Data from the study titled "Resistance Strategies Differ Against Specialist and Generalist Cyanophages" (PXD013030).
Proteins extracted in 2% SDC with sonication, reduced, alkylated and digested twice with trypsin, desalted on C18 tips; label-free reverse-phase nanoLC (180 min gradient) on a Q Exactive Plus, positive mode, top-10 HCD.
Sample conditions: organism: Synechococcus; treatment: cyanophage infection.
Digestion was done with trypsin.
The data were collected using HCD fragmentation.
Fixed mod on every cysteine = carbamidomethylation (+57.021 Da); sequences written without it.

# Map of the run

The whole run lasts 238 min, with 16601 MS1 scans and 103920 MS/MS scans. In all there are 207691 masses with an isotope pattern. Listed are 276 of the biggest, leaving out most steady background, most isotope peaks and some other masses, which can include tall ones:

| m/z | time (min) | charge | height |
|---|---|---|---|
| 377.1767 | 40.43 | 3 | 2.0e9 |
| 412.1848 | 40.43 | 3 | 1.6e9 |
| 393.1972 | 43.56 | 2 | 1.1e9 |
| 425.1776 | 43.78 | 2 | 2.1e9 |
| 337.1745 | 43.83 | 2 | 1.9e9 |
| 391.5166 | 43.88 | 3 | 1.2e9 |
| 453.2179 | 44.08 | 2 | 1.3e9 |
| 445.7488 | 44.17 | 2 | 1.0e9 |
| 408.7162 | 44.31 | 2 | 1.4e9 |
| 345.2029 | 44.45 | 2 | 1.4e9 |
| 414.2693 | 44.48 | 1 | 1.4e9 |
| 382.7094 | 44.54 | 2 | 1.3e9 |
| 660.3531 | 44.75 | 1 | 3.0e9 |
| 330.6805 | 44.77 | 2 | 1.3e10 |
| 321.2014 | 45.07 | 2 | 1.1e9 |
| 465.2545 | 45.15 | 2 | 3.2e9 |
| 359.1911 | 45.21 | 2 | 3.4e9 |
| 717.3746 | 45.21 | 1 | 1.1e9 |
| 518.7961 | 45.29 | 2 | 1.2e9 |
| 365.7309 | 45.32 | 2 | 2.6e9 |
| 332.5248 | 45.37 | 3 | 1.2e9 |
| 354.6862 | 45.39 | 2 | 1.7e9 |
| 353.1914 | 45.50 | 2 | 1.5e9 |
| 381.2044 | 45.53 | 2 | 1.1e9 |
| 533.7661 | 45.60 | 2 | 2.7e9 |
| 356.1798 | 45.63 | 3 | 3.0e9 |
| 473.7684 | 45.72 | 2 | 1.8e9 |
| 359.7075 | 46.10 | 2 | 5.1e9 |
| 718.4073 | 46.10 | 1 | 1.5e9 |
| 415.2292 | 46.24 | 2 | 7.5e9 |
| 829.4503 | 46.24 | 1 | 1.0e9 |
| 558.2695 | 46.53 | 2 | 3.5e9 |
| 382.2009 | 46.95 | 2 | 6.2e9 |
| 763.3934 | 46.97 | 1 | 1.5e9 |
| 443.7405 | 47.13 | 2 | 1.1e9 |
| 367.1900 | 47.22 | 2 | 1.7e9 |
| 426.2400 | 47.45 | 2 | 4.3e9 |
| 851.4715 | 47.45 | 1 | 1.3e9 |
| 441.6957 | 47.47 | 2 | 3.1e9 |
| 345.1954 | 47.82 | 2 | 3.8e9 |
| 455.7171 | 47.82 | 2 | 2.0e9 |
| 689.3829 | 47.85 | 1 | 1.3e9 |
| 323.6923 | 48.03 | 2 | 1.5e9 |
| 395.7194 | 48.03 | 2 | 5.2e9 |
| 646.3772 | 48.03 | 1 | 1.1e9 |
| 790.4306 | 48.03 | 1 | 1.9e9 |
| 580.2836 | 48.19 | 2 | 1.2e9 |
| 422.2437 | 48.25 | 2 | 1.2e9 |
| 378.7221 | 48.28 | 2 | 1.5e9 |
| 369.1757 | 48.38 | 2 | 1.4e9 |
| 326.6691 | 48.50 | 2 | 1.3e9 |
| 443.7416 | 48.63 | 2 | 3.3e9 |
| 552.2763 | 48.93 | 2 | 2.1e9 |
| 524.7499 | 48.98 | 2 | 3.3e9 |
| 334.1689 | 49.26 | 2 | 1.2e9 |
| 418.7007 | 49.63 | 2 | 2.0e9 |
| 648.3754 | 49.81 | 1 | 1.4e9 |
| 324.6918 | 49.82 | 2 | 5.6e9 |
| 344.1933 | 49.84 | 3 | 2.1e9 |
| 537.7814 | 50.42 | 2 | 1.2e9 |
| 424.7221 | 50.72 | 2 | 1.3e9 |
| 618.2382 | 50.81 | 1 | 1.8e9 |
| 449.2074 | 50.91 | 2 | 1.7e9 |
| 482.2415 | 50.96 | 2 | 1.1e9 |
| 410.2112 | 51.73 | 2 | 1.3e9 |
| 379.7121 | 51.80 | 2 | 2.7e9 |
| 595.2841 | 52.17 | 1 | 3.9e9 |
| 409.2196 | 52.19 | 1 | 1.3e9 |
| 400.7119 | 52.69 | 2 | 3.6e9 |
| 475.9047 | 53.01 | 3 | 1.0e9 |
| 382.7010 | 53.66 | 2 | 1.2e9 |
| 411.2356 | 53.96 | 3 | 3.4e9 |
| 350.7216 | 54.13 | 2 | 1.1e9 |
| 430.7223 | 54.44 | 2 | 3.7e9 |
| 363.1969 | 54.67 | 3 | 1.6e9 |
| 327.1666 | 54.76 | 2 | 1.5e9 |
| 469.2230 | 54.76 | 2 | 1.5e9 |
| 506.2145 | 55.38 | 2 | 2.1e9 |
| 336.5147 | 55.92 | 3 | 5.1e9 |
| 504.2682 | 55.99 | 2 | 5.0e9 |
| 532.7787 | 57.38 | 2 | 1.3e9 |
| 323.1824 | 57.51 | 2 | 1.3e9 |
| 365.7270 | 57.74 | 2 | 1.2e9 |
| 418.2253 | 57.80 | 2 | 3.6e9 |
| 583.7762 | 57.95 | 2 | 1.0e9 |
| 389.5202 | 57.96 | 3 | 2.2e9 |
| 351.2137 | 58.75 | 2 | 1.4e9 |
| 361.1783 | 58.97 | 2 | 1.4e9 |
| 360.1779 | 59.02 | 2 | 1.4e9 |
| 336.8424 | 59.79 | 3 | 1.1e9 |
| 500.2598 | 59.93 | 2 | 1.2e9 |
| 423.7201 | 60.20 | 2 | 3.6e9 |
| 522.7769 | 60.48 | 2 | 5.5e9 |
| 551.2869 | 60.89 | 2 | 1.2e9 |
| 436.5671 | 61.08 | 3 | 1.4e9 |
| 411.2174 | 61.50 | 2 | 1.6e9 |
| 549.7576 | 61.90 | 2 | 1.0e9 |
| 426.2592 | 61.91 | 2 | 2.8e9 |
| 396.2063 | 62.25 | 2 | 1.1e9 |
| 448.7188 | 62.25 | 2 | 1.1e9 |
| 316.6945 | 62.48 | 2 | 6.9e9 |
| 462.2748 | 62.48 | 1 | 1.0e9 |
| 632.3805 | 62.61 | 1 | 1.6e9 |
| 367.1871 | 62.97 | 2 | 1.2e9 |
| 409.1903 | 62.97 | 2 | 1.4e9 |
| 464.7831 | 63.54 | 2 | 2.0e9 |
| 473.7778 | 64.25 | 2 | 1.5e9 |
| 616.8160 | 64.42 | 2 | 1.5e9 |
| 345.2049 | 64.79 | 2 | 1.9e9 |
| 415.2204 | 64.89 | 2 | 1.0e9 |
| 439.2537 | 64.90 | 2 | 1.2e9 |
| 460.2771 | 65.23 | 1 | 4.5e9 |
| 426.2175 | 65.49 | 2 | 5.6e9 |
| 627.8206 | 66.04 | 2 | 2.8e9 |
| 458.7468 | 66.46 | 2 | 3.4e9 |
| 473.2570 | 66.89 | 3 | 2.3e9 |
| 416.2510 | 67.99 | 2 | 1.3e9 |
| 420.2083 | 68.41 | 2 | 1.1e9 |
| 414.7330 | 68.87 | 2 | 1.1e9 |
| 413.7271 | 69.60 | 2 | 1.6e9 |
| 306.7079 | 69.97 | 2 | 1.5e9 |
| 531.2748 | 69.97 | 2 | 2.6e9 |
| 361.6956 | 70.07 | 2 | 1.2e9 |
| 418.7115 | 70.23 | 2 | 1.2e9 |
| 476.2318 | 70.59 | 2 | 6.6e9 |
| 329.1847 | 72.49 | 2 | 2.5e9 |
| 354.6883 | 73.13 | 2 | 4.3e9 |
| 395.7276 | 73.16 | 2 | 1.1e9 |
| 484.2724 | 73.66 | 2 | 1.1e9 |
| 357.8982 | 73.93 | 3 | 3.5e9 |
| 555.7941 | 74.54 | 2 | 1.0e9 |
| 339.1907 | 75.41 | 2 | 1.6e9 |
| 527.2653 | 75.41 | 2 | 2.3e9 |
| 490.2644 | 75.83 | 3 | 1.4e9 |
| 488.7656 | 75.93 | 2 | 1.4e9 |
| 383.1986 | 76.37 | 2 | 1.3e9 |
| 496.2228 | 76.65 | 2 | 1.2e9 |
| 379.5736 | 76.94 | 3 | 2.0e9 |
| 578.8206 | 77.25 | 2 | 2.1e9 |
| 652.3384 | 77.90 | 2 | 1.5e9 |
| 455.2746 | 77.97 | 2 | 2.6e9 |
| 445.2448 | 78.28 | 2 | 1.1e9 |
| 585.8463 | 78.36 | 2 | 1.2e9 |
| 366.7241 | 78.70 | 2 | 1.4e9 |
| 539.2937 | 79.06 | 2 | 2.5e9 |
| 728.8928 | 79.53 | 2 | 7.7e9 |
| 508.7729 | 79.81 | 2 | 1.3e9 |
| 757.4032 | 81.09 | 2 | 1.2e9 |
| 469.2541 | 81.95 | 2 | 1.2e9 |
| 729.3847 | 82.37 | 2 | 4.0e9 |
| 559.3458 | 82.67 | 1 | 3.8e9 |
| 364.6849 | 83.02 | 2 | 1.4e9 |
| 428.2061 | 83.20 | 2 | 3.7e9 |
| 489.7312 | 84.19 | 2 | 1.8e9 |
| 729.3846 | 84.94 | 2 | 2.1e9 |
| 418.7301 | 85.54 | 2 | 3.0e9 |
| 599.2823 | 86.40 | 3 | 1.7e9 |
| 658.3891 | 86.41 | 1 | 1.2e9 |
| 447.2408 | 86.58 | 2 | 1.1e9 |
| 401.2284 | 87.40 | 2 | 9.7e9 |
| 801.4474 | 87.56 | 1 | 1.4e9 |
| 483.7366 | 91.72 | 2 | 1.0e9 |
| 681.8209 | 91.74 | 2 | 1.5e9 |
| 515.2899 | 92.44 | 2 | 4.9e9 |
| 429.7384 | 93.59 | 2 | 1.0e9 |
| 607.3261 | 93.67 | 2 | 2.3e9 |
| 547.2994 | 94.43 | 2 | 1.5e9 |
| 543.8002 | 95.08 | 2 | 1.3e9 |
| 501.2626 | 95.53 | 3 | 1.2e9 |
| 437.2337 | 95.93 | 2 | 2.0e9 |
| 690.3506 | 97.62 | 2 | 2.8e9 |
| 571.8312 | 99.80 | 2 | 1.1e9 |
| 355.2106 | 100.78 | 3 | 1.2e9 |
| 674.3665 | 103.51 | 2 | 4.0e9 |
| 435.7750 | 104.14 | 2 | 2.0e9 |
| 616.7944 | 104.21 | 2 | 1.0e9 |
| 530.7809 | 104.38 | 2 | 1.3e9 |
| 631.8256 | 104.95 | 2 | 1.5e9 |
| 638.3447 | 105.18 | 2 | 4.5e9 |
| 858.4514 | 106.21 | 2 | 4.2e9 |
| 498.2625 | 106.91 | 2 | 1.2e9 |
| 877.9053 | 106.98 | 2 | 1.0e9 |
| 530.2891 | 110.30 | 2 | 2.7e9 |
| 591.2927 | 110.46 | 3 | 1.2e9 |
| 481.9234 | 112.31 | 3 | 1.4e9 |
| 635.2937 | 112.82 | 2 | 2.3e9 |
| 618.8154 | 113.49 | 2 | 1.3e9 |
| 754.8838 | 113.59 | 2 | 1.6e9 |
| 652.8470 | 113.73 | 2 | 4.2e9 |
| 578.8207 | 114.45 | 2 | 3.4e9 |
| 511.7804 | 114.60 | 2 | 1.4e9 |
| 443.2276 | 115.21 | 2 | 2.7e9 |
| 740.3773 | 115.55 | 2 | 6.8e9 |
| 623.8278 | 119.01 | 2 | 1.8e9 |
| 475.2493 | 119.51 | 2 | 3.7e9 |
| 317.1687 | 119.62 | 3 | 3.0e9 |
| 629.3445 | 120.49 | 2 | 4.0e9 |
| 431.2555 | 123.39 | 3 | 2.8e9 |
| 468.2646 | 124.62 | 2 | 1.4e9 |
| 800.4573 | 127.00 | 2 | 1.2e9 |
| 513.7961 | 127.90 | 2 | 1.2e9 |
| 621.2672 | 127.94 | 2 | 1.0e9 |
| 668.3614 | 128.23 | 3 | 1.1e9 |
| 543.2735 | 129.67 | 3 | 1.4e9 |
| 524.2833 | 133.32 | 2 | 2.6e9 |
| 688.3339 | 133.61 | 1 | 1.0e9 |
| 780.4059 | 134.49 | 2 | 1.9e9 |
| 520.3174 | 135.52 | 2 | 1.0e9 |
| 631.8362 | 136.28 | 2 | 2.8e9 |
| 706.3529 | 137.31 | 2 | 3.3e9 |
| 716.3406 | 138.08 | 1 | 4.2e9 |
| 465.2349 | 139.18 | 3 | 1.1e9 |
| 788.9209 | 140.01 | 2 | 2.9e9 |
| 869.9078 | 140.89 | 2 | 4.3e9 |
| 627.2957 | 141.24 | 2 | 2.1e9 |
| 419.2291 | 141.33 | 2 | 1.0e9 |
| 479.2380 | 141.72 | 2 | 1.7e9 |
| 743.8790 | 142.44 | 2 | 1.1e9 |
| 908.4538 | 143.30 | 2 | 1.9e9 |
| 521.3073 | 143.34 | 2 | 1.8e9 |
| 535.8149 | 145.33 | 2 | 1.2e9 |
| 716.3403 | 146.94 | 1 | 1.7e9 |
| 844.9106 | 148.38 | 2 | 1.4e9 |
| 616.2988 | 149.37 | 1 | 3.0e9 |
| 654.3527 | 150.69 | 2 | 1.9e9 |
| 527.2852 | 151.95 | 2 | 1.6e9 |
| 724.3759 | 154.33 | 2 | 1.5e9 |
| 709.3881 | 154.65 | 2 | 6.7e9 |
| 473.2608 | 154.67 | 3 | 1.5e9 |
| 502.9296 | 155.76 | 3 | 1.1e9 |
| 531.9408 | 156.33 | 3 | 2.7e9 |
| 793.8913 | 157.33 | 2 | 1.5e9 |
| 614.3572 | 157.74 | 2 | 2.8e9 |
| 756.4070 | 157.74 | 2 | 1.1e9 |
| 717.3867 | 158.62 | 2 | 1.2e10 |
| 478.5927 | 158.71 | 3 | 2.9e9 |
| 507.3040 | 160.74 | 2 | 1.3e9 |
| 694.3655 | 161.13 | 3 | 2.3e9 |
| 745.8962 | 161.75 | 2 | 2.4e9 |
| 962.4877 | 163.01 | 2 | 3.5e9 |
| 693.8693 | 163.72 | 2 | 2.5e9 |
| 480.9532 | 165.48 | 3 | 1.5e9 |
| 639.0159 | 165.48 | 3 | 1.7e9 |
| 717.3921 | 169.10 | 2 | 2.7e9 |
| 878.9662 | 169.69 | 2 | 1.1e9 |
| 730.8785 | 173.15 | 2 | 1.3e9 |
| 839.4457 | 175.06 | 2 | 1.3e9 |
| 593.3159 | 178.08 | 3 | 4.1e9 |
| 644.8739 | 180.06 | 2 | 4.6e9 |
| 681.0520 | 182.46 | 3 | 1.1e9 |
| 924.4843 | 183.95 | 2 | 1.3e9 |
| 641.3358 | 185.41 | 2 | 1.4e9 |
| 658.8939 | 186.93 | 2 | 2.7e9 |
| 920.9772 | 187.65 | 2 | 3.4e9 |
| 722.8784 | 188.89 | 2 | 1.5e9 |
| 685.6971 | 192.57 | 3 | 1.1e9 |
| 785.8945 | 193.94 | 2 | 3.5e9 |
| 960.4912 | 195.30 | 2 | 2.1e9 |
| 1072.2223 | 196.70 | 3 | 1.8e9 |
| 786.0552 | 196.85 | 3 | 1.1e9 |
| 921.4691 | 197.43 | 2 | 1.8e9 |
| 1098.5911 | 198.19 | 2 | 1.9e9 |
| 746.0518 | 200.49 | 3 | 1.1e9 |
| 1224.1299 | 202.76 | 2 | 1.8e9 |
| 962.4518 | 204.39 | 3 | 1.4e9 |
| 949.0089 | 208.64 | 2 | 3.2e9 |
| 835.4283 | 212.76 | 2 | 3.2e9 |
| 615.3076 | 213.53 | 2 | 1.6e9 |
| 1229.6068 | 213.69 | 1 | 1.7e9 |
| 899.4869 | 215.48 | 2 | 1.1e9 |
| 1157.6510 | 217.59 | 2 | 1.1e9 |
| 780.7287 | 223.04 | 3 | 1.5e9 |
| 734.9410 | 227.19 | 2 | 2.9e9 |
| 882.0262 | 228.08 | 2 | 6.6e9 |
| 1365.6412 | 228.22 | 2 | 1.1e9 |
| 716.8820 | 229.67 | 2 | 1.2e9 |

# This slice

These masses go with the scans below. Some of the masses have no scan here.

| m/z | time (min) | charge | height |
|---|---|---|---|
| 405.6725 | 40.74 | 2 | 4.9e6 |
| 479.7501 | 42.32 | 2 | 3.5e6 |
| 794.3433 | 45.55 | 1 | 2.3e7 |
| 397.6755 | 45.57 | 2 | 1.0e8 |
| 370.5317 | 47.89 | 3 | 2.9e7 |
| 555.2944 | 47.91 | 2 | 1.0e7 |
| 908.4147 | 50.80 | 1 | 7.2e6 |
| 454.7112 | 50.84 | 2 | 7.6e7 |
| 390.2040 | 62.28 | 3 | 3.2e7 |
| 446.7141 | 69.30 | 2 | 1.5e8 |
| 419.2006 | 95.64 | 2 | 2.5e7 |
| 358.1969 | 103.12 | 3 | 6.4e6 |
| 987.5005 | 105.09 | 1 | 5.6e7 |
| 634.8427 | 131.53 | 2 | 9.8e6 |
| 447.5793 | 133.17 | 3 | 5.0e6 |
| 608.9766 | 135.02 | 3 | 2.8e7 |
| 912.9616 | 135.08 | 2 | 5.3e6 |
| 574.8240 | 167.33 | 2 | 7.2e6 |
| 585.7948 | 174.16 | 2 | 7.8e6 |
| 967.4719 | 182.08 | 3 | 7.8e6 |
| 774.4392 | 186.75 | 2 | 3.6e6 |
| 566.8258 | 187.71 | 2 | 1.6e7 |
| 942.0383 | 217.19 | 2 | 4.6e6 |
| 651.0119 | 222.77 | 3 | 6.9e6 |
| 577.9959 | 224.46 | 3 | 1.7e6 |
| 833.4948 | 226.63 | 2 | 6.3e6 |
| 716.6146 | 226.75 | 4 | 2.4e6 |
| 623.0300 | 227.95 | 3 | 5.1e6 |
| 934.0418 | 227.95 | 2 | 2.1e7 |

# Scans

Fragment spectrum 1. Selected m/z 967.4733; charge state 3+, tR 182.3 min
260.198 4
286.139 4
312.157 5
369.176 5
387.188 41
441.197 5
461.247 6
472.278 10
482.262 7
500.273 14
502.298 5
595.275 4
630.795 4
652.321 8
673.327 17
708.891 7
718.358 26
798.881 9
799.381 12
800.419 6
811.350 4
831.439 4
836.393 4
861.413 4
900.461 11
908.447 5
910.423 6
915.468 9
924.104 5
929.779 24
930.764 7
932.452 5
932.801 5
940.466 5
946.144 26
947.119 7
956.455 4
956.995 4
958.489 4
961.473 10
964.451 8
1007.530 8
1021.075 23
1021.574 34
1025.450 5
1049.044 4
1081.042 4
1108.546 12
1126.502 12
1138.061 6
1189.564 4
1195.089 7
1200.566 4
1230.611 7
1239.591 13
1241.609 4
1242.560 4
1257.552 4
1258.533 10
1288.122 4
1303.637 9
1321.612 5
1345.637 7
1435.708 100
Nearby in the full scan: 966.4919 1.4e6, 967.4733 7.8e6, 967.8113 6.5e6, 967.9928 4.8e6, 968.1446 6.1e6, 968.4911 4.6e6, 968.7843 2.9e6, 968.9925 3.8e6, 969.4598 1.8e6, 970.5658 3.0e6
Shortlist:
  LPDDANNM(ox)TIAEAIEAERVEAEAGNLK (probable)
Peak identities:
260.198,y2
502.298,y5
800.419,y15²⁺
900.461,y17²⁺
956.995,y18²⁺
1007.530,y19²⁺
1081.042,y20²⁺
1138.061,y21²⁺
1195.089,y22²⁺
1230.611,y23²⁺
1288.122,y24²⁺
1345.637,y25²⁺
929.779,y26³⁺
441.197,b4
1049.044,y20-CH4SO²⁺
946.144,prec-CH4SO³⁺
961.473,prec-H2O³⁺

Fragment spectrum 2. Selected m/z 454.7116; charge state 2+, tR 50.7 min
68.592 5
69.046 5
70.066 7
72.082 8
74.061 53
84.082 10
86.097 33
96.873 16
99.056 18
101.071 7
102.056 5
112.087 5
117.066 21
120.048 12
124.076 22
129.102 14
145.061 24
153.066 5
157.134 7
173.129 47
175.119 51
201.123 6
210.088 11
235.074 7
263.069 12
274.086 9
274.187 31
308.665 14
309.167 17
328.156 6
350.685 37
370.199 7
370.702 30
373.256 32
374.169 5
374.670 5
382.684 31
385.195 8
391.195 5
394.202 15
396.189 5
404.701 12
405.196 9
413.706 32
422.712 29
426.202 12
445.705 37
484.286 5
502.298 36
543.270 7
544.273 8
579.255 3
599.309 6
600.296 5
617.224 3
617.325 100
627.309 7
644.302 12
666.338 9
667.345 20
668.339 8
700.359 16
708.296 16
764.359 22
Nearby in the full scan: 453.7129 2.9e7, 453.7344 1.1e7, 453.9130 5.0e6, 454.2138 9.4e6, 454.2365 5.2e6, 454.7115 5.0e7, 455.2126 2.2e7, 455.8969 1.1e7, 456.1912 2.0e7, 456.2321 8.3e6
Shortlist:
  GSM(ox)DEVVR (confident)
Peak identities:
175.119,y1
274.187,y2
373.256,y3
502.298,y4
617.325,y5
309.167,y5²⁺
764.359,y6
382.684,y6²⁺
426.202,y7²⁺
145.061,b2
484.286,y4-H2O
599.309,y5-H2O
600.296,y5-NH3
700.359,y6-CH4SO
350.685,y6-CH4SO²⁺
374.169,y6-NH3²⁺
394.202,y7-CH4SO²⁺
274.086,b3-H2O
617.224,b6-H2O
117.066,a2
422.712,prec-CH4SO²⁺
445.705,prec-H2O²⁺
235.074,int. SM(ox)
263.069,int. M(ox)D
72.082,immonium V
102.056,immonium E
112.087,immonium R-NH3

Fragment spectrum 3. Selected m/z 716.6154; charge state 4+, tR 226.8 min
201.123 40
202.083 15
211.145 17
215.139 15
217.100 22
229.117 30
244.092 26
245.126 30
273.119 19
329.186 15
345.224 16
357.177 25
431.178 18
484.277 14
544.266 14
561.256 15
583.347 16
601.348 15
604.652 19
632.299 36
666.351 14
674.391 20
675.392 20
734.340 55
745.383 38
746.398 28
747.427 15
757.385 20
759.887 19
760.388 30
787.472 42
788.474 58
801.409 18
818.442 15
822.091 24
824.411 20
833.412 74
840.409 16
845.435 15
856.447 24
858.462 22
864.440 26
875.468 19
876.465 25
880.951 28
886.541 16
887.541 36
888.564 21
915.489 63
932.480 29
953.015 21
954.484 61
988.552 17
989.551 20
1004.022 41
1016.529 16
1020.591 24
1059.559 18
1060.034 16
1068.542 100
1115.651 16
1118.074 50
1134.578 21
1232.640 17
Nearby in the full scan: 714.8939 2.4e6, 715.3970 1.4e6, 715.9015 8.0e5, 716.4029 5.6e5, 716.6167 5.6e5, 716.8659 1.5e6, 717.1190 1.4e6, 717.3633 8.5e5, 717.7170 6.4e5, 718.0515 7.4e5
Shortlist:
  GSGAGADLVEVFLEHTDHLGLLAEQER (confident)
Peak identities:
632.299,y5
745.383,y6
858.462,y7
915.489,y8
759.887,y13²⁺
824.411,y14²⁺
880.951,y15²⁺
954.484,y16²⁺
1004.022,y17²⁺
1068.542,y18²⁺
1118.074,y19²⁺
845.435,y22³⁺
864.440,y23³⁺
202.083,b3
273.119,b4
1060.034,b21²⁺
245.126,a4
244.092,int. GAD
357.177,int. GADL
760.388,y13²⁺ isotope
Probable second peptide in the scan: SVITTVVGAADSASR (2+), giving y8 734.340, y9 833.412, y10 932.480, y12 1134.578

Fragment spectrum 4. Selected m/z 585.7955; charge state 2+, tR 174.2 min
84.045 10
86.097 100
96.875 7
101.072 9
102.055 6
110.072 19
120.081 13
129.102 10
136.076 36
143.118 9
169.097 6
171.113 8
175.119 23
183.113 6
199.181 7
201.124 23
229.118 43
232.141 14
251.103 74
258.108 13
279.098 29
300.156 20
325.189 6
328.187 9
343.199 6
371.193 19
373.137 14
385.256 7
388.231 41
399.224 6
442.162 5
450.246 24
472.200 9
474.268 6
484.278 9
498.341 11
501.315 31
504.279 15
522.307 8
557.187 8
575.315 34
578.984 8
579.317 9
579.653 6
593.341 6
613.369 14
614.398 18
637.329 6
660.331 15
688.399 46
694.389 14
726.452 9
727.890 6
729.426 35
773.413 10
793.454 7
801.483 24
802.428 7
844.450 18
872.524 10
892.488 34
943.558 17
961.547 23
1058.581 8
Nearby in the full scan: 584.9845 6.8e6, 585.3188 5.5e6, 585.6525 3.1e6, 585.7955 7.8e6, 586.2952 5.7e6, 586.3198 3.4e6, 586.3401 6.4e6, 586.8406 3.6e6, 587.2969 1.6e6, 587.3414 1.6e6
Shortlist:
  DYYDLLGVGR (confident)
Peak identities:
175.119,y1
232.141,y2
388.231,y4
501.315,y5
614.398,y6
729.426,y7
892.488,y8
279.098,b2
442.162,b3
557.187,b4
251.103,a2
143.118,int. LG-CO
171.113,int. LG
201.124,int. DL-CO
229.118,int. DL
399.224,int. DLLG
86.097,immonium L/I
136.076,immonium Y

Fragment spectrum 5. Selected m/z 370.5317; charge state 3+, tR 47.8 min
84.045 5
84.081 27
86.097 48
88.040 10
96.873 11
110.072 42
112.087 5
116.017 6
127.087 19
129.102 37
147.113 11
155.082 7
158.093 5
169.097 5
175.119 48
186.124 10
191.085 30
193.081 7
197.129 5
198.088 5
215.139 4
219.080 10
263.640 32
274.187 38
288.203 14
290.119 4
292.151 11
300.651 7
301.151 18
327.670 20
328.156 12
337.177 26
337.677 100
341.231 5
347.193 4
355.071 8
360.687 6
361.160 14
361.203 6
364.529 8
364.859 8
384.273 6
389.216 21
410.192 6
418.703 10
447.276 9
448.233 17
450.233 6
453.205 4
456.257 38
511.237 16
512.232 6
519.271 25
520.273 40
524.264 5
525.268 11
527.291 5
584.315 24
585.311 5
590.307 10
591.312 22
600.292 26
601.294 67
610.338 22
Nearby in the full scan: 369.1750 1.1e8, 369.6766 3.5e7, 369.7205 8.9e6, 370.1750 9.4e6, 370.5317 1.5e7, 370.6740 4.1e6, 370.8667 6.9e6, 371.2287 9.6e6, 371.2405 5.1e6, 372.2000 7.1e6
Shortlist:
  RALDAGHDVR (confident)
Peak identities:
175.119,y1
274.187,y2
389.216,y3
263.640,y4²⁺
292.151,y5²⁺
327.670,y6²⁺
341.231,b3
456.257,b4
527.291,b5
584.315,b6
418.703,b8²⁺
158.093,y1-NH3
410.192,b8-NH3²⁺
364.529,prec-H2O³⁺
364.859,prec-NH3³⁺
86.097,immonium L/I
88.040,immonium D
110.072,immonium H
112.087,immonium R-NH3

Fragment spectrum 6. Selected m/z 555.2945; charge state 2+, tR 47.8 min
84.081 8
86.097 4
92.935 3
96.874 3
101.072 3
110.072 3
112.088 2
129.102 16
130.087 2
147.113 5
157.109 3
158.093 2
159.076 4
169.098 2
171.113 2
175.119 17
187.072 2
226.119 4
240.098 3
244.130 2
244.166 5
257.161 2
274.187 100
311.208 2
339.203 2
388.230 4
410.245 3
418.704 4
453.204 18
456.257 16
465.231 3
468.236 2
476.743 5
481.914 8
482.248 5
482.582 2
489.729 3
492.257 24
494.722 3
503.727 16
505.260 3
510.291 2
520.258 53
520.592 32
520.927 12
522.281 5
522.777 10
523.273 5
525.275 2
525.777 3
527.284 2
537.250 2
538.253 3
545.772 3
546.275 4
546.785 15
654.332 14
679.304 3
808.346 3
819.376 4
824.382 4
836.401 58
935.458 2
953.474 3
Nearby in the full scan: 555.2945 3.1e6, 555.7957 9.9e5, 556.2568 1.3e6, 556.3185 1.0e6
The same neutral mass as scan 5, in a different charge state and at about the same time. Shared peaks include scan 5's b4, b8²⁺, y1 and y2.
Shortlist:
  RALDAGHDVR (confident)
Peak identities:
175.119,y1
274.187,y2
654.332,y6
953.474,y9
456.257,b4
836.401,b8
418.704,b8²⁺
468.236,b9²⁺
157.109,y1-H2O
158.093,y1-NH3
257.161,y2-NH3
819.376,b8-NH3
546.785,prec-NH3²⁺
159.076,int. DA-CO
187.072,int. DA
86.097,immonium L/I
110.072,immonium H
112.088,immonium R-NH3

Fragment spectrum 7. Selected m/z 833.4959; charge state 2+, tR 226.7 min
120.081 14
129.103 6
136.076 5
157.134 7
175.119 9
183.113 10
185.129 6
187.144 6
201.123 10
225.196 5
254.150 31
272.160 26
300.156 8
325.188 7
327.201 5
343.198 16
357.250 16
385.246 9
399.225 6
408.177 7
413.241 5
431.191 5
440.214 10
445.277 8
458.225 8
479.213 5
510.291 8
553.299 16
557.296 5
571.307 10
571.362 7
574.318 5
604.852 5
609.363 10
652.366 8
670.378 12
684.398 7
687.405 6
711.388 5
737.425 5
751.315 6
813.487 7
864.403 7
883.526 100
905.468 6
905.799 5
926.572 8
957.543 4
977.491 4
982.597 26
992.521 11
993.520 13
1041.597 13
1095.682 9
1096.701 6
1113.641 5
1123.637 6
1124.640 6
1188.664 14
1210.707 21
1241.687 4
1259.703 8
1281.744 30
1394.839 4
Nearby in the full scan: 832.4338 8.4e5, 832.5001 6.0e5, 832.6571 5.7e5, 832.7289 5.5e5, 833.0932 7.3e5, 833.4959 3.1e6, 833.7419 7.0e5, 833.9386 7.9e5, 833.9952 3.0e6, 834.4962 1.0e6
Shortlist:
  ISAIADLVPVLEAVQK (confident)
Peak identities:
445.277,y4
574.318,y5
687.405,y6
883.526,y8
982.597,y9
1095.682,y10
1210.707,y11
1281.744,y12
1394.839,y13
201.123,b2
272.160,b3
385.246,b4
571.307,b6
684.398,b7
129.103,y1-H2O
557.296,y5-NH3
670.378,y6-NH3
183.113,b2-H2O
254.150,b3-H2O
553.299,b6-H2O
357.250,a4
157.134,int. AI-CO
185.129,int. AI
300.156,int. IAD
343.198,int. SAIA
399.225,int. ADLV
413.241,int. IADL
510.291,int. PVLEA
609.363,int. PVLEAV

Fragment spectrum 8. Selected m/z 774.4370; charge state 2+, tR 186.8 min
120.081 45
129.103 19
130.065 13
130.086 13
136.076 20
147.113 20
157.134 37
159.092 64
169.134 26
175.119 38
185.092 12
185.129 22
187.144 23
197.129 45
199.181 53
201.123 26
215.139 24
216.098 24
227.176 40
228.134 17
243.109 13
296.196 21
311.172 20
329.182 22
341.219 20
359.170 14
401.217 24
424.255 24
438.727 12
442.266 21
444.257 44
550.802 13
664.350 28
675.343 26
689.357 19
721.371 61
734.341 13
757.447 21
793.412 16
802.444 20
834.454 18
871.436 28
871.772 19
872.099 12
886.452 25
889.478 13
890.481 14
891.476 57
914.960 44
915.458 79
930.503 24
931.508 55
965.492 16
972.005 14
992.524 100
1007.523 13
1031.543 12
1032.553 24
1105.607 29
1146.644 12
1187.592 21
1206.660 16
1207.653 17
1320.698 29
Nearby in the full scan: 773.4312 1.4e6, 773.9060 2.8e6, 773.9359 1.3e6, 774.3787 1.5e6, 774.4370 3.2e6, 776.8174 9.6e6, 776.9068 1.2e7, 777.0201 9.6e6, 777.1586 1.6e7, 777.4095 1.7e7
Shortlist:
  ILNTLTGLGPCFIK via the M+1 peak (confident)
Peak identities:
147.113,y1
664.350,y5
721.371,y6
834.454,y7
891.476,y8
992.524,y9
1105.607,y10
1206.660,y11
1320.698,y12
227.176,b2
341.219,b3
442.266,b4
129.103,y1-H2O
130.086,y1-NH3
424.255,b4-H2O
199.181,a2
228.134,int. GLG
311.172,int. LNT-H2O
329.182,int. LNT
120.081,immonium F
1207.653,y11 isotope

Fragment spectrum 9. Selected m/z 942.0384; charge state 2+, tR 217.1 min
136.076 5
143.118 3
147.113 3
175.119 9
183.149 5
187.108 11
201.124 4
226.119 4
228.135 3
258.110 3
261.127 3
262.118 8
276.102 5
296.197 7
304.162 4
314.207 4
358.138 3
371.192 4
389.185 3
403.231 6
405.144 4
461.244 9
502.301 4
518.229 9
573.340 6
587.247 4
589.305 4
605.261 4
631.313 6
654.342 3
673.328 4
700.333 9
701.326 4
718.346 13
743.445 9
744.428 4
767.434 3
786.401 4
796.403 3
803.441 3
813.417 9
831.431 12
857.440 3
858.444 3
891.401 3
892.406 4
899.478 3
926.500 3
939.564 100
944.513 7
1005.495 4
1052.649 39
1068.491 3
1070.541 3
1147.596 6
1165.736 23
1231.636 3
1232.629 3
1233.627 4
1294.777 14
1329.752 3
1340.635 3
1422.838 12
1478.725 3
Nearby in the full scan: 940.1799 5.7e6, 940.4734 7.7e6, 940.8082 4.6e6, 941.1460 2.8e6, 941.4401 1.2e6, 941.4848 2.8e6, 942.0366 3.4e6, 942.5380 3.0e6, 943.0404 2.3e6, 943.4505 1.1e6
Shortlist:
  LSLM(ox)QEILPVGLAVVER (confident)
Peak identities:
175.119,y1
304.162,y2
403.231,y3
502.301,y4
573.340,y5
743.445,y7
939.564,y9
1052.649,y10
1165.736,y11
1294.777,y12
1422.838,y13
201.124,b2
314.207,b3
461.244,b4
589.305,b5
718.346,b6
831.431,b7
944.513,b8
296.197,b3-H2O
654.342,b6-CH4SO
700.333,b6-H2O
767.434,b7-CH4SO
813.417,b7-H2O
926.500,b8-H2O
258.110,int. QE
261.127,int. LM(ox)
276.102,int. M(ox)Q
371.192,int. QEI
389.185,int. LM(ox)Q
405.144,int. M(ox)QE
518.229,int. LM(ox)QE

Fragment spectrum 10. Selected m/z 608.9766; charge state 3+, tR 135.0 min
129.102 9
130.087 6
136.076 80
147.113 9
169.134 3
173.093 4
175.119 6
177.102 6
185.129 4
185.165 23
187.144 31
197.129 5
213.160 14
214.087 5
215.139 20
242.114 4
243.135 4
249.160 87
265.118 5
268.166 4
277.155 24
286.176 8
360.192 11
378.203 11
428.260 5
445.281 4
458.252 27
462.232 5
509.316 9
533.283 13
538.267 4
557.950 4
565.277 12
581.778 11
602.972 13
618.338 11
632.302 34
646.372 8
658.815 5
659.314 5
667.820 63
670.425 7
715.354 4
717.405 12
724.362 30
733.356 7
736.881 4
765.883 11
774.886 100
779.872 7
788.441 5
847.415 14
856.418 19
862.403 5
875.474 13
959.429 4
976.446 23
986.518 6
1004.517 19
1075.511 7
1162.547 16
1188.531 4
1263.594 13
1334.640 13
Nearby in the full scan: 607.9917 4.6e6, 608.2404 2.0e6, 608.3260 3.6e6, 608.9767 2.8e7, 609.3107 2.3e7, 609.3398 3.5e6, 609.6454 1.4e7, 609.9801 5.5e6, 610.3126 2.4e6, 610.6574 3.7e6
Shortlist:
  LYTLATSVNEDRWEK (confident)
Peak identities:
147.113,y1
462.232,y3
618.338,y4
733.356,y5
862.403,y6
976.446,y7
1075.511,y8
538.267,y8²⁺
1162.547,y9
581.778,y9²⁺
1263.594,y10
632.302,y10²⁺
1334.640,y11
667.820,y11²⁺
724.362,y12²⁺
774.886,y13²⁺
856.418,y14²⁺
277.155,b2
378.203,b3
129.102,y1-H2O
130.087,y1-NH3
715.354,y5-H2O
959.429,y7-NH3
658.815,y11-H2O²⁺
659.314,y11-NH3²⁺
765.883,y13-H2O²⁺
847.415,y14-H2O²⁺
360.192,b3-H2O
249.160,a2
602.972,prec-H2O³⁺
173.093,int. AT
185.129,int. LA
187.144,int. TL-CO
197.129,int. TL-H2O
215.139,int. TL
265.118,int. YT
268.166,int. TLA-H2O
286.176,int. TLA
136.076,immonium Y

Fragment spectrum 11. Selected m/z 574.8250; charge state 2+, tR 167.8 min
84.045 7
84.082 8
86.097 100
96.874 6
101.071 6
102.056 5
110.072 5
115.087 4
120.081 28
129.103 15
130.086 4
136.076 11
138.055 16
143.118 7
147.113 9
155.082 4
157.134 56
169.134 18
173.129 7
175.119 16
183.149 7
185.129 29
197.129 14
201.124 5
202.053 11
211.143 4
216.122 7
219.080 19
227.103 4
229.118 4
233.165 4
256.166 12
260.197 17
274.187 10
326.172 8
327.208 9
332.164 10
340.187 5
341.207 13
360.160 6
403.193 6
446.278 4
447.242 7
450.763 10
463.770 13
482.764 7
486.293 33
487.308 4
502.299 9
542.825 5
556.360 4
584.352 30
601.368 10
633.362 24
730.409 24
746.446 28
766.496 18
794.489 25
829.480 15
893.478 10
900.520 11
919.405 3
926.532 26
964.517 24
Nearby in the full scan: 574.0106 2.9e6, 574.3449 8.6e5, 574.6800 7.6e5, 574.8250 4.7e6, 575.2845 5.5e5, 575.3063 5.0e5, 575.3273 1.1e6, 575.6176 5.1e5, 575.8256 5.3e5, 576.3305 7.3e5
Shortlist:
  AIAM(ox)IFPELK (confident)
Peak identities:
147.113,y1
260.197,y2
486.293,y4
633.362,y5
746.446,y6
893.478,y7
447.242,y7²⁺
964.517,y8
482.764,y8²⁺
185.129,b2
256.166,b3
129.103,y1-H2O
130.086,y1-NH3
900.520,y8-CH4SO
450.763,y8-CH4SO²⁺
157.134,a2
542.825,prec-CH4SO²⁺
219.080,int. AM(ox)
227.103,int. PE
332.164,int. IAM(ox)
340.187,int. PEL
84.045,immonium E-H2O
84.082,immonium K-NH3
86.097,immonium L/I
102.056,immonium E
120.081,immonium F
Probable second peptide in the scan: LRGGSLPLPVEVVEVR (3+), giving y1 175.119, y2 274.187, y4 502.299, b6 584.352, y5 601.368, y6 730.409, b8 794.489, y7 829.480, y8 926.532

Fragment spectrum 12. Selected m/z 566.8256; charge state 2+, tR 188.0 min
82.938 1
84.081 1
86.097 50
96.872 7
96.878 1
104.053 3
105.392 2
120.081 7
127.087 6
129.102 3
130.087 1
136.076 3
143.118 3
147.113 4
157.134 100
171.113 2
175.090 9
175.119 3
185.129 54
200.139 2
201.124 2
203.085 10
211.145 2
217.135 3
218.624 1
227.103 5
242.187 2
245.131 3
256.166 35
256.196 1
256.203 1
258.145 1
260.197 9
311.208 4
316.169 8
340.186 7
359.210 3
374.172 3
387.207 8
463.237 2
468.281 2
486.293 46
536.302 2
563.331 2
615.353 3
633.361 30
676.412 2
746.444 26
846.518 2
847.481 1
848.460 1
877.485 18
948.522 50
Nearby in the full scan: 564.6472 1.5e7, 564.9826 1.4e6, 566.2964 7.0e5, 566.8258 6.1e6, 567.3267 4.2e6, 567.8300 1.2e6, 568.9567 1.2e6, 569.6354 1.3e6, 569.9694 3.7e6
Relative to scan 11, the neutral mass is about 16.00 Da lighter. Recurring here: that scan's b2, b3, y1, y2, y4, y5 and y6. Shifted by that mass: that scan's y7 to 877.485, y8 to 948.522.
Shortlist:
  AIAMIFPELK (confident)
Peak identities:
147.113,y1
260.197,y2
486.293,y4
633.361,y5
746.444,y6
877.485,y7
948.522,y8
185.129,b2
256.166,b3
387.207,b4
129.102,y1-H2O
130.087,y1-NH3
242.187,y2-H2O
468.281,y4-H2O
615.353,y5-H2O
157.134,a2
359.210,a4
175.090,int. AM-CO
203.085,int. AM
217.135,int. MI-CO
227.103,int. PE
245.131,int. MI
316.169,int. IAM
340.186,int. PEL
374.172,int. FPE
463.237,int. AMIF
84.081,immonium K-NH3
86.097,immonium L/I
104.053,immonium M
120.081,immonium F

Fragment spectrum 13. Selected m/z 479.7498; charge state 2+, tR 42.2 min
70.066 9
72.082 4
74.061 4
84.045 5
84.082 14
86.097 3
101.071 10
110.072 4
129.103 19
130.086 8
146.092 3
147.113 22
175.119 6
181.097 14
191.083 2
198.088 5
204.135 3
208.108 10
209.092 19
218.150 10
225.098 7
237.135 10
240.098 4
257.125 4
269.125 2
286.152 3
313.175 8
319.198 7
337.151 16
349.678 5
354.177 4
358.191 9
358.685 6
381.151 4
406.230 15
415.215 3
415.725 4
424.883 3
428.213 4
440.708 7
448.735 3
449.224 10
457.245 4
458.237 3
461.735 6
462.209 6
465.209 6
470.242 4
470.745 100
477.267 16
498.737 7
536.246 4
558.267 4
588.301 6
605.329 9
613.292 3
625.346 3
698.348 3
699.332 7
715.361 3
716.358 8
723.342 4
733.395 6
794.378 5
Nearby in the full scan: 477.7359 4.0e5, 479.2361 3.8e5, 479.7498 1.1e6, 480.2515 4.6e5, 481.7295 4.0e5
Shortlist:
  QPQQASTAK (confident)
Peak identities:
147.113,y1
218.150,y2
319.198,y3
406.230,y4
477.267,y5
605.329,y6
415.725,y8²⁺
354.177,b3
129.103,y1-H2O
130.086,y1-NH3
588.301,y6-NH3
716.358,y7-NH3
358.191,y7-H2O²⁺
358.685,y7-NH3²⁺
208.108,b2-H2O
209.092,b2-NH3
337.151,b3-NH3
465.209,b4-NH3
536.246,b5-NH3
723.342,b7-H2O
794.378,b8-H2O
101.071,a1
470.745,prec-H2O²⁺
257.125,int. QQ
613.292,int. PQQAST
70.066,immonium P
74.061,immonium T
84.045,immonium Q-NH3
84.082,immonium K-NH3

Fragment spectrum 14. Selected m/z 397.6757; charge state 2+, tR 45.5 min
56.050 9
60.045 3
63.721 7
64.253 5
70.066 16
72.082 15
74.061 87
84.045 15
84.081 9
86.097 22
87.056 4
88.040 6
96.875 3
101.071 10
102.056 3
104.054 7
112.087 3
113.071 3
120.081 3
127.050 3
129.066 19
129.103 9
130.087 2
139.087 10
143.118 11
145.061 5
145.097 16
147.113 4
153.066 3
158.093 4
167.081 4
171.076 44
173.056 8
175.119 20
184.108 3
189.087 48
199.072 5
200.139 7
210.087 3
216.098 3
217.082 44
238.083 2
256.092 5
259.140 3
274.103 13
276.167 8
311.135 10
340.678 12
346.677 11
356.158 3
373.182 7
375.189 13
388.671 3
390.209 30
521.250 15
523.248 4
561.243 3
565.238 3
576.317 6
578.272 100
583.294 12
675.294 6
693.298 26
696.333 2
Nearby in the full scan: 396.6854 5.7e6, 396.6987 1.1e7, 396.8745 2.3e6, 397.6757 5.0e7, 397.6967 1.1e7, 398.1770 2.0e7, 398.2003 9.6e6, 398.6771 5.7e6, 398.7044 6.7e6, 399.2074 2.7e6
Shortlist:
  TDGMNTR (confident)
Peak identities:
175.119,y1
276.167,y2
390.209,y3
521.250,y4
578.272,y5
693.298,y6
217.082,b2
274.103,b3
158.093,y1-NH3
259.140,y2-NH3
373.182,y3-NH3
561.243,y5-NH3
675.294,y6-H2O
199.072,b2-H2O
256.092,b3-H2O
74.061,a1
189.087,a2
388.671,prec-H2O²⁺
145.061,int. DG-CO
173.056,int. DG
216.098,int. NT
87.056,immonium N
88.040,immonium D
104.054,immonium M
112.087,immonium R-NH3

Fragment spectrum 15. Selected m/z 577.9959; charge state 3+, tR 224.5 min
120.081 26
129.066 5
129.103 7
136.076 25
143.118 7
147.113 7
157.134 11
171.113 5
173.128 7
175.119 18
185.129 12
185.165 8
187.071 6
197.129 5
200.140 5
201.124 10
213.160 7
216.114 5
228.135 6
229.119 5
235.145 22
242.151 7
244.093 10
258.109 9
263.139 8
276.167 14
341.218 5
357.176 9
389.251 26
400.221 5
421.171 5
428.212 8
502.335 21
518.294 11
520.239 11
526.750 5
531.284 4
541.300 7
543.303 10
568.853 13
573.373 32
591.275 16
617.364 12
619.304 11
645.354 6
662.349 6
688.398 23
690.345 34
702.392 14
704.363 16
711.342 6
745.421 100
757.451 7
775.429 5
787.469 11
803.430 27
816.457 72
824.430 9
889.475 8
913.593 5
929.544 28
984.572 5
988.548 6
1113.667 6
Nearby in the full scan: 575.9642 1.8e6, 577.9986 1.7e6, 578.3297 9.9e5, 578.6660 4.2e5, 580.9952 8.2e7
Shortlist:
  VYGEAVAILAGDALLTR (confident)
Peak identities:
175.119,y1
276.167,y2
389.251,y3
502.335,y4
573.373,y5
688.398,y6
745.421,y7
816.457,y8
929.544,y9
1113.667,y11
263.139,b2
520.239,b5
619.304,b6
690.345,b7
803.430,b8
400.221,y8-NH3²⁺
235.145,a2
662.349,a7
129.066,int. AG
143.118,int. AV-CO
157.134,int. AI-CO
171.113,int. AV
185.129,int. AI
187.071,int. GE
242.151,int. AVA
244.093,int. AGD
258.109,int. GEA
357.176,int. GEAV
421.171,int. YGEA
136.076,immonium Y

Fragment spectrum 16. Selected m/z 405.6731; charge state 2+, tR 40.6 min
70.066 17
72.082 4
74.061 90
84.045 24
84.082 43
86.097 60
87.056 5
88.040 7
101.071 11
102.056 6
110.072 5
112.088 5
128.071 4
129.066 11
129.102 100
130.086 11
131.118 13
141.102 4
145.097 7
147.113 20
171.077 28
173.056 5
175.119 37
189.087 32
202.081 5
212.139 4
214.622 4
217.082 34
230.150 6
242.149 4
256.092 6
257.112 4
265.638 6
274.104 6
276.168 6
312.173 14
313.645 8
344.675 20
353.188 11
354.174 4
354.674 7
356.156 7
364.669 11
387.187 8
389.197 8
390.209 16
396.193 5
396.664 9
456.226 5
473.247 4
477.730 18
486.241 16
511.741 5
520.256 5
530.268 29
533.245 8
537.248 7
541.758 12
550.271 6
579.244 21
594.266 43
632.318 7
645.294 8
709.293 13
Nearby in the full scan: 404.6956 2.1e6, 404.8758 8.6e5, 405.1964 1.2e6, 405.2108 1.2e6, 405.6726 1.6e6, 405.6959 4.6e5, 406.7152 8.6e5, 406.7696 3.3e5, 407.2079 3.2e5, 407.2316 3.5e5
Relative to scan 14, the neutral mass is about 15.99 Da heavier. Recurring here: scan 14's b2, b3, y1, y2 and y3. Shifted by that mass: scan 14's y4 to 537.248, y5 to 594.266, y6 to 709.293.
Shortlist:
  TDGM(ox)NTR (confident)
Peak identities:
175.119,y1
276.168,y2
390.209,y3
537.248,y4
594.266,y5
709.293,y6
217.082,b2
274.104,b3
473.247,y4-CH4SO
530.268,y5-CH4SO
645.294,y6-CH4SO
256.092,b3-H2O
74.061,a1
189.087,a2
87.056,immonium N
88.040,immonium D
112.088,immonium R-NH3

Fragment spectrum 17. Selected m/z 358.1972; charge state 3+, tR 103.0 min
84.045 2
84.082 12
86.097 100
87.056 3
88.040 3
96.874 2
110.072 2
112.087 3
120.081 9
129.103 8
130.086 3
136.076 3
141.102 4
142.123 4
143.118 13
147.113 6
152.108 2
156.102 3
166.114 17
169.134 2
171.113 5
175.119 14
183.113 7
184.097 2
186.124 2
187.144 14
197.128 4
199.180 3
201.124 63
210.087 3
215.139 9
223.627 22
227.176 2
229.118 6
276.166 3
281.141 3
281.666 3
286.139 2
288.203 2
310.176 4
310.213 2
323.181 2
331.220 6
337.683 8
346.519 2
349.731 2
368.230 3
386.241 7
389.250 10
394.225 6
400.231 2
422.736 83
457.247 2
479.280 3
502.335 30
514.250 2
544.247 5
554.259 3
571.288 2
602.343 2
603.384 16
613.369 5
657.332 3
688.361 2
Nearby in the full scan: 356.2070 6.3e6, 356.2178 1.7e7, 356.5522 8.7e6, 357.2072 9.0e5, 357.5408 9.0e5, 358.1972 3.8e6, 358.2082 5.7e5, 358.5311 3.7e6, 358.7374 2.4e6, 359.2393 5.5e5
Shortlist:
  DLGLIDDRR (confident)
Peak identities:
175.119,y1
331.220,y2
166.114,y2²⁺
223.627,y3²⁺
281.141,y4²⁺
337.683,y5²⁺
394.225,y6²⁺
422.736,y7²⁺
479.280,y8²⁺
229.118,b2
286.139,b3
544.247,y4-NH3
657.332,y5-NH3
88.040,a1
201.124,a2
143.118,int. LG-CO
171.113,int. LG
199.180,int. LI-CO
227.176,int. LI
86.097,immonium L/I
112.087,immonium R-NH3

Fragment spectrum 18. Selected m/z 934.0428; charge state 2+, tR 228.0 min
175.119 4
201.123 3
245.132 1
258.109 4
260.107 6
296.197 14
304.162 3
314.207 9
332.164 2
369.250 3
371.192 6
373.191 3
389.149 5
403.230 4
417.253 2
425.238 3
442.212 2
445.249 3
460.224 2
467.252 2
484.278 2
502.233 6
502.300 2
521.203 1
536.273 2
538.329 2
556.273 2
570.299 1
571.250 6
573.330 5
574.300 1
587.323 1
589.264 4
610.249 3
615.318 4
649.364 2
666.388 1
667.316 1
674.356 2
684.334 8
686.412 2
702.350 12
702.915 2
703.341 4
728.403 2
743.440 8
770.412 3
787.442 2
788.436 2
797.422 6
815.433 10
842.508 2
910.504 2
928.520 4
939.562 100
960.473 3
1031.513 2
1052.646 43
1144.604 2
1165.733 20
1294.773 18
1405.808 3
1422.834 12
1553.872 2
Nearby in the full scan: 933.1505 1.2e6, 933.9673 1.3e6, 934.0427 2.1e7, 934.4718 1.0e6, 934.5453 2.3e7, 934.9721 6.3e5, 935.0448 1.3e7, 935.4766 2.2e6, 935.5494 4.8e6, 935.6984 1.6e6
Relative to scan 9, the neutral mass is about 15.99 Da lighter. Recurring here: scan 9's y4, y5, y7, y9, y10, y11, y12 and y13. Shifted by that mass: scan 9's b4 to 445.249, b6 to 702.350, b7 to 815.433, b8 to 928.520.
Shortlist:
  LSLMQEILPVGLAVVER (confident)
Peak identities:
175.119,y1
304.162,y2
403.230,y3
502.300,y4
573.330,y5
743.440,y7
842.508,y8
939.562,y9
1052.646,y10
1165.733,y11
1294.773,y12
1422.834,y13
1553.872,y14
201.123,b2
314.207,b3
445.249,b4
702.350,b6
815.433,b7
928.520,b8
1405.808,y13-NH3
702.915,y13-H2O²⁺
296.197,b3-H2O
684.334,b6-H2O
797.422,b7-H2O
910.504,b8-H2O
417.253,a4
674.356,a6
787.442,a7
245.132,int. LM
258.109,int. QE
260.107,int. MQ
332.164,int. SLM
371.192,int. QEI
373.191,int. LMQ
389.149,int. MQE
460.224,int. SLMQ
484.278,int. QEIL
502.233,int. LMQE

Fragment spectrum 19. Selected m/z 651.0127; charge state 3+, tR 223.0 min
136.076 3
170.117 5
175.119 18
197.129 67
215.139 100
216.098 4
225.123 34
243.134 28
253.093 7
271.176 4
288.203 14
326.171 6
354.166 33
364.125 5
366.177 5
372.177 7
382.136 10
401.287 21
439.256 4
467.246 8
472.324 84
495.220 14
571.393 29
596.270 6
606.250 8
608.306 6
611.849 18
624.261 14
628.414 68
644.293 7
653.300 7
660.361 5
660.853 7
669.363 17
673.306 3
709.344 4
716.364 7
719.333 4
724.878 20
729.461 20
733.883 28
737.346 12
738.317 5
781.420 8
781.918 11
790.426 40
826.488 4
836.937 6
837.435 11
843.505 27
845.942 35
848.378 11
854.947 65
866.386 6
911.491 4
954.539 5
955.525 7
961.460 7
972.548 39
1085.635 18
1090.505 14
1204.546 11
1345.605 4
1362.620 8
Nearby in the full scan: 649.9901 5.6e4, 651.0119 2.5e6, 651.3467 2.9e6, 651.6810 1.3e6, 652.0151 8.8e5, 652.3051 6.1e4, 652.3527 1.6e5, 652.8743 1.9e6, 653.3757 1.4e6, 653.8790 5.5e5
Shortlist:
  EIELEDHIENTGVALIR (confident)
Peak identities:
175.119,y1
288.203,y2
401.287,y3
472.324,y4
571.393,y5
628.414,y6
729.461,y7
843.505,y8
972.548,y9
1085.635,y10
611.849,y11²⁺
669.363,y12²⁺
733.883,y13²⁺
790.426,y14²⁺
854.947,y15²⁺
911.491,y16²⁺
243.134,b2
372.177,b3
866.386,b7
271.176,y2-NH3
954.539,y9-H2O
955.525,y9-NH3
660.361,y12-H2O²⁺
660.853,y12-NH3²⁺
724.878,y13-H2O²⁺
781.420,y14-H2O²⁺
781.918,y14-NH3²⁺
845.942,y15-H2O²⁺
225.123,b2-H2O
354.166,b3-H2O
467.246,b4-H2O
848.378,b7-H2O
961.460,b8-H2O
1090.505,b9-H2O
1204.546,b10-H2O
653.300,b11-H2O²⁺
1362.620,b12-H2O
215.139,a2
216.098,int. NT
253.093,int. DH
364.125,int. EDH-H2O
366.177,int. DHI
382.136,int. EDH
495.220,int. LEDH

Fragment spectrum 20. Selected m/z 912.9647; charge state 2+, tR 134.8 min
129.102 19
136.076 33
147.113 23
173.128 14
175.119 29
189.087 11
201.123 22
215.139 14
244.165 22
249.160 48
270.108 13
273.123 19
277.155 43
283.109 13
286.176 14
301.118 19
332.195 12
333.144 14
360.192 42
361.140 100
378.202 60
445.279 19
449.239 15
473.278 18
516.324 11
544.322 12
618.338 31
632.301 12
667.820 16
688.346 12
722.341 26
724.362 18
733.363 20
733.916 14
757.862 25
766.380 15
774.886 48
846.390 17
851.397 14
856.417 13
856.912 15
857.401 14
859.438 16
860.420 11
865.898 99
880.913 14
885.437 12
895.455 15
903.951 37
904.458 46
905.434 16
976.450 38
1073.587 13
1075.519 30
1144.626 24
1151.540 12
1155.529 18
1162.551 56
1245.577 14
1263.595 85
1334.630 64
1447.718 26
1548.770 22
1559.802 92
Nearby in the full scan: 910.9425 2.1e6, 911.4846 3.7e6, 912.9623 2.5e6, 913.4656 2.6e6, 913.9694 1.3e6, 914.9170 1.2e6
The same neutral mass as scan 10, in a different charge state and at about the same time. Shared peaks include scan 10's y9, y10, y10²⁺, y11, y11²⁺, y12²⁺, y13²⁺ and y14²⁺.
Shortlist:
  LYTLATSVNEDRWEK (confident)
Peak identities:
147.113,y1
618.338,y4
733.363,y5
976.450,y7
1075.519,y8
1162.551,y9
1263.595,y10
632.301,y10²⁺
1334.630,y11
667.820,y11²⁺
1447.718,y12
724.362,y12²⁺
1548.770,y13
774.886,y13²⁺
856.417,y14²⁺
277.155,b2
378.202,b3
129.102,y1-H2O
1245.577,y10-H2O
360.192,b3-H2O
473.278,b4-H2O
766.380,b13-H2O²⁺
249.160,a2
903.951,prec-H2O²⁺
189.087,int. TS
215.139,int. TL
286.176,int. TLA
449.239,int. YTLA
136.076,immonium Y
856.912,y14²⁺ isotope
904.458,prec-H2O²⁺ isotope

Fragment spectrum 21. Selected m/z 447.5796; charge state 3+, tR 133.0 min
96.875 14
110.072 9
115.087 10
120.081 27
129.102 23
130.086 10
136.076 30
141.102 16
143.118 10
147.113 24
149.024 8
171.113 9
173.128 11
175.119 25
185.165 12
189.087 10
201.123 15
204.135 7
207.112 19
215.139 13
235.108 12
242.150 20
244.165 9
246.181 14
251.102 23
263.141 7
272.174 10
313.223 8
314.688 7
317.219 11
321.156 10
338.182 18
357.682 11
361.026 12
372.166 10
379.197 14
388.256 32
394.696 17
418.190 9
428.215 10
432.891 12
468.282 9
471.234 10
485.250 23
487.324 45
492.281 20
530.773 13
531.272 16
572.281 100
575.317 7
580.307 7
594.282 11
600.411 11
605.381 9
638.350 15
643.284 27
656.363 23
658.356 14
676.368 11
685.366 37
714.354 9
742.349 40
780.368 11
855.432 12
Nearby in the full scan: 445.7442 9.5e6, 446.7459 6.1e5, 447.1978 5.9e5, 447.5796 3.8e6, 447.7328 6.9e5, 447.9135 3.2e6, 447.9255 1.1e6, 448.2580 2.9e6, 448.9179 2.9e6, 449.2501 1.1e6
Shortlist:
  EKTSPLISFYR (confident)
Peak identities:
175.119,y1
338.182,y2
485.250,y3
572.281,y4
685.366,y5
656.363,b6
321.156,y2-NH3
428.215,b4-H2O
638.350,b6-H2O
120.081,immonium F
136.076,immonium Y
Probable second peptide in the scan: YAHVGDVIVAAVK (3+), giving y1 147.113, b2 235.108, y2 246.181, y3 317.219, b3 372.166, y4 388.256, b4 471.234, y5 487.324, y6 600.411, b6 643.284, b7 742.349, b8 855.432

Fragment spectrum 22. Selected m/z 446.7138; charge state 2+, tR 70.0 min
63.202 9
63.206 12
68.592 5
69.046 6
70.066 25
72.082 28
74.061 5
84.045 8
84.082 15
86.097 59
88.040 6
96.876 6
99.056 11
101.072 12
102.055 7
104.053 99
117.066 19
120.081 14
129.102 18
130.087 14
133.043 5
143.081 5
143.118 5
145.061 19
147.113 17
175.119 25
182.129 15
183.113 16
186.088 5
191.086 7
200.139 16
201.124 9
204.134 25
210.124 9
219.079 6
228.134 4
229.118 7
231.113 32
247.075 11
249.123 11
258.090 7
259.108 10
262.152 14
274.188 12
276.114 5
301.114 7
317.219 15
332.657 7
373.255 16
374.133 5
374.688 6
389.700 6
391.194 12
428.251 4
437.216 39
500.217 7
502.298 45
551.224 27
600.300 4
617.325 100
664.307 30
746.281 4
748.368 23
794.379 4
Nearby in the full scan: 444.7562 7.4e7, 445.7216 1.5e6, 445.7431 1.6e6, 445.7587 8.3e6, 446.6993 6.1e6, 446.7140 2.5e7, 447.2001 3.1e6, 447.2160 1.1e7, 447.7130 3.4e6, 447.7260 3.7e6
Against scan 2, the neutral mass is about 16.00 Da lighter. Shared peaks include scan 2's b2, y1, y2, y3, y4 and y5. Shifted by that mass, divided by the ion's charge: scan 2's y6 to 748.368, y6²⁺ to 374.688.
Shortlist:
  GSMDEVVR (confident)
Peak identities:
175.119,y1
274.188,y2
373.255,y3
502.298,y4
617.325,y5
748.368,y6
374.688,y6²⁺
145.061,b2
600.300,y5-NH3
258.090,b3-H2O
117.066,a2
72.082,immonium V
84.045,immonium E-H2O
88.040,immonium D
102.055,immonium E
104.053,immonium M

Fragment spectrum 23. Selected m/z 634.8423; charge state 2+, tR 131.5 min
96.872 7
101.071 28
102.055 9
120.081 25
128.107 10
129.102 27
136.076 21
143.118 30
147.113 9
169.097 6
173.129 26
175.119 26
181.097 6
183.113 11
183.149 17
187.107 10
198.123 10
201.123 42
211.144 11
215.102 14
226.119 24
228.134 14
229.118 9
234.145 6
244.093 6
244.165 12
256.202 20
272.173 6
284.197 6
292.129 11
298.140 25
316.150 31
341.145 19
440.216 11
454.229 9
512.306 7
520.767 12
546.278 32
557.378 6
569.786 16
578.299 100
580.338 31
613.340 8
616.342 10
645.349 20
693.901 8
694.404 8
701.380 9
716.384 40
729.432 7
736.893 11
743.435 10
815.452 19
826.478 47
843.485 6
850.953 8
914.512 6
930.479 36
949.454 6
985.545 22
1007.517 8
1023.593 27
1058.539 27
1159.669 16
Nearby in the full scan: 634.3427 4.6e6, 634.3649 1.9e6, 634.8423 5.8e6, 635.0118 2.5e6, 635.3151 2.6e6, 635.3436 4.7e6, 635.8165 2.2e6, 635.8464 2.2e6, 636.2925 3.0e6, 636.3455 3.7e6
Shortlist:
  LPQDVAVGWQR (confident)
Peak identities:
175.119,y1
546.278,y4
645.349,y5
716.384,y6
815.452,y7
930.479,y8
1058.539,y9
578.299,y10²⁺
211.144,b2
454.229,b4
520.767,y9-H2O²⁺
569.786,y10-NH3²⁺
183.149,a2
228.134,int. AVG
341.145,int. PQD
440.216,int. PQDV
101.071,immonium Q

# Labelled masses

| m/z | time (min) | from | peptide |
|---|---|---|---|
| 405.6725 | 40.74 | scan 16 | TDGM(ox)NTR |
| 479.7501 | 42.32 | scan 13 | QPQQASTAK |
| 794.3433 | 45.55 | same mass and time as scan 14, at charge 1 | TDGMNTR |
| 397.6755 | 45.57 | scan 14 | TDGMNTR |
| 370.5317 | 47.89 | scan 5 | RALDAGHDVR |
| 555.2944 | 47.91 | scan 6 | RALDAGHDVR |
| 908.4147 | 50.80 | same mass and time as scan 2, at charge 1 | GSM(ox)DEVVR |
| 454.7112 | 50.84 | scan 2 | GSM(ox)DEVVR |
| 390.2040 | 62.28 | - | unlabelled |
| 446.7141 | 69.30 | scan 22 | GSMDEVVR |
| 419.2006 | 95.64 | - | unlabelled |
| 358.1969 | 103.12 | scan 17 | DLGLIDDRR |
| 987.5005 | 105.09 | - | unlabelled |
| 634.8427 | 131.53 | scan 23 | LPQDVAVGWQR |
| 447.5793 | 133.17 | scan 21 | EKTSPLISFYR |
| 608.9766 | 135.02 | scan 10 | LYTLATSVNEDRWEK |
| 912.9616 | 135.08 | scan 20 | LYTLATSVNEDRWEK |
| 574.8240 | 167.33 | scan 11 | AIAM(ox)IFPELK |
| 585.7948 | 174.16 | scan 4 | DYYDLLGVGR |
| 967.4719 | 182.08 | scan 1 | LPDDANNM(ox)TIAEAIEAERVEAEAGNLK |
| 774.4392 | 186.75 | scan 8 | ILNTLTGLGPCFIK via the M+1 peak |
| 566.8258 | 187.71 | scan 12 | AIAMIFPELK |
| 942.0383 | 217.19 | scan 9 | LSLM(ox)QEILPVGLAVVER |
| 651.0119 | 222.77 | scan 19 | EIELEDHIENTGVALIR |
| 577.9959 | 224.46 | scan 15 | VYGEAVAILAGDALLTR |
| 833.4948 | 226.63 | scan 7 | ISAIADLVPVLEAVQK |
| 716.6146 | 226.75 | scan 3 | GSGAGADLVEVFLEHTDHLGLLAEQER |
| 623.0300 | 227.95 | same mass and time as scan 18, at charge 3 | LSLMQEILPVGLAVVER |
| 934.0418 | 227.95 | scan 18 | LSLMQEILPVGLAVVER |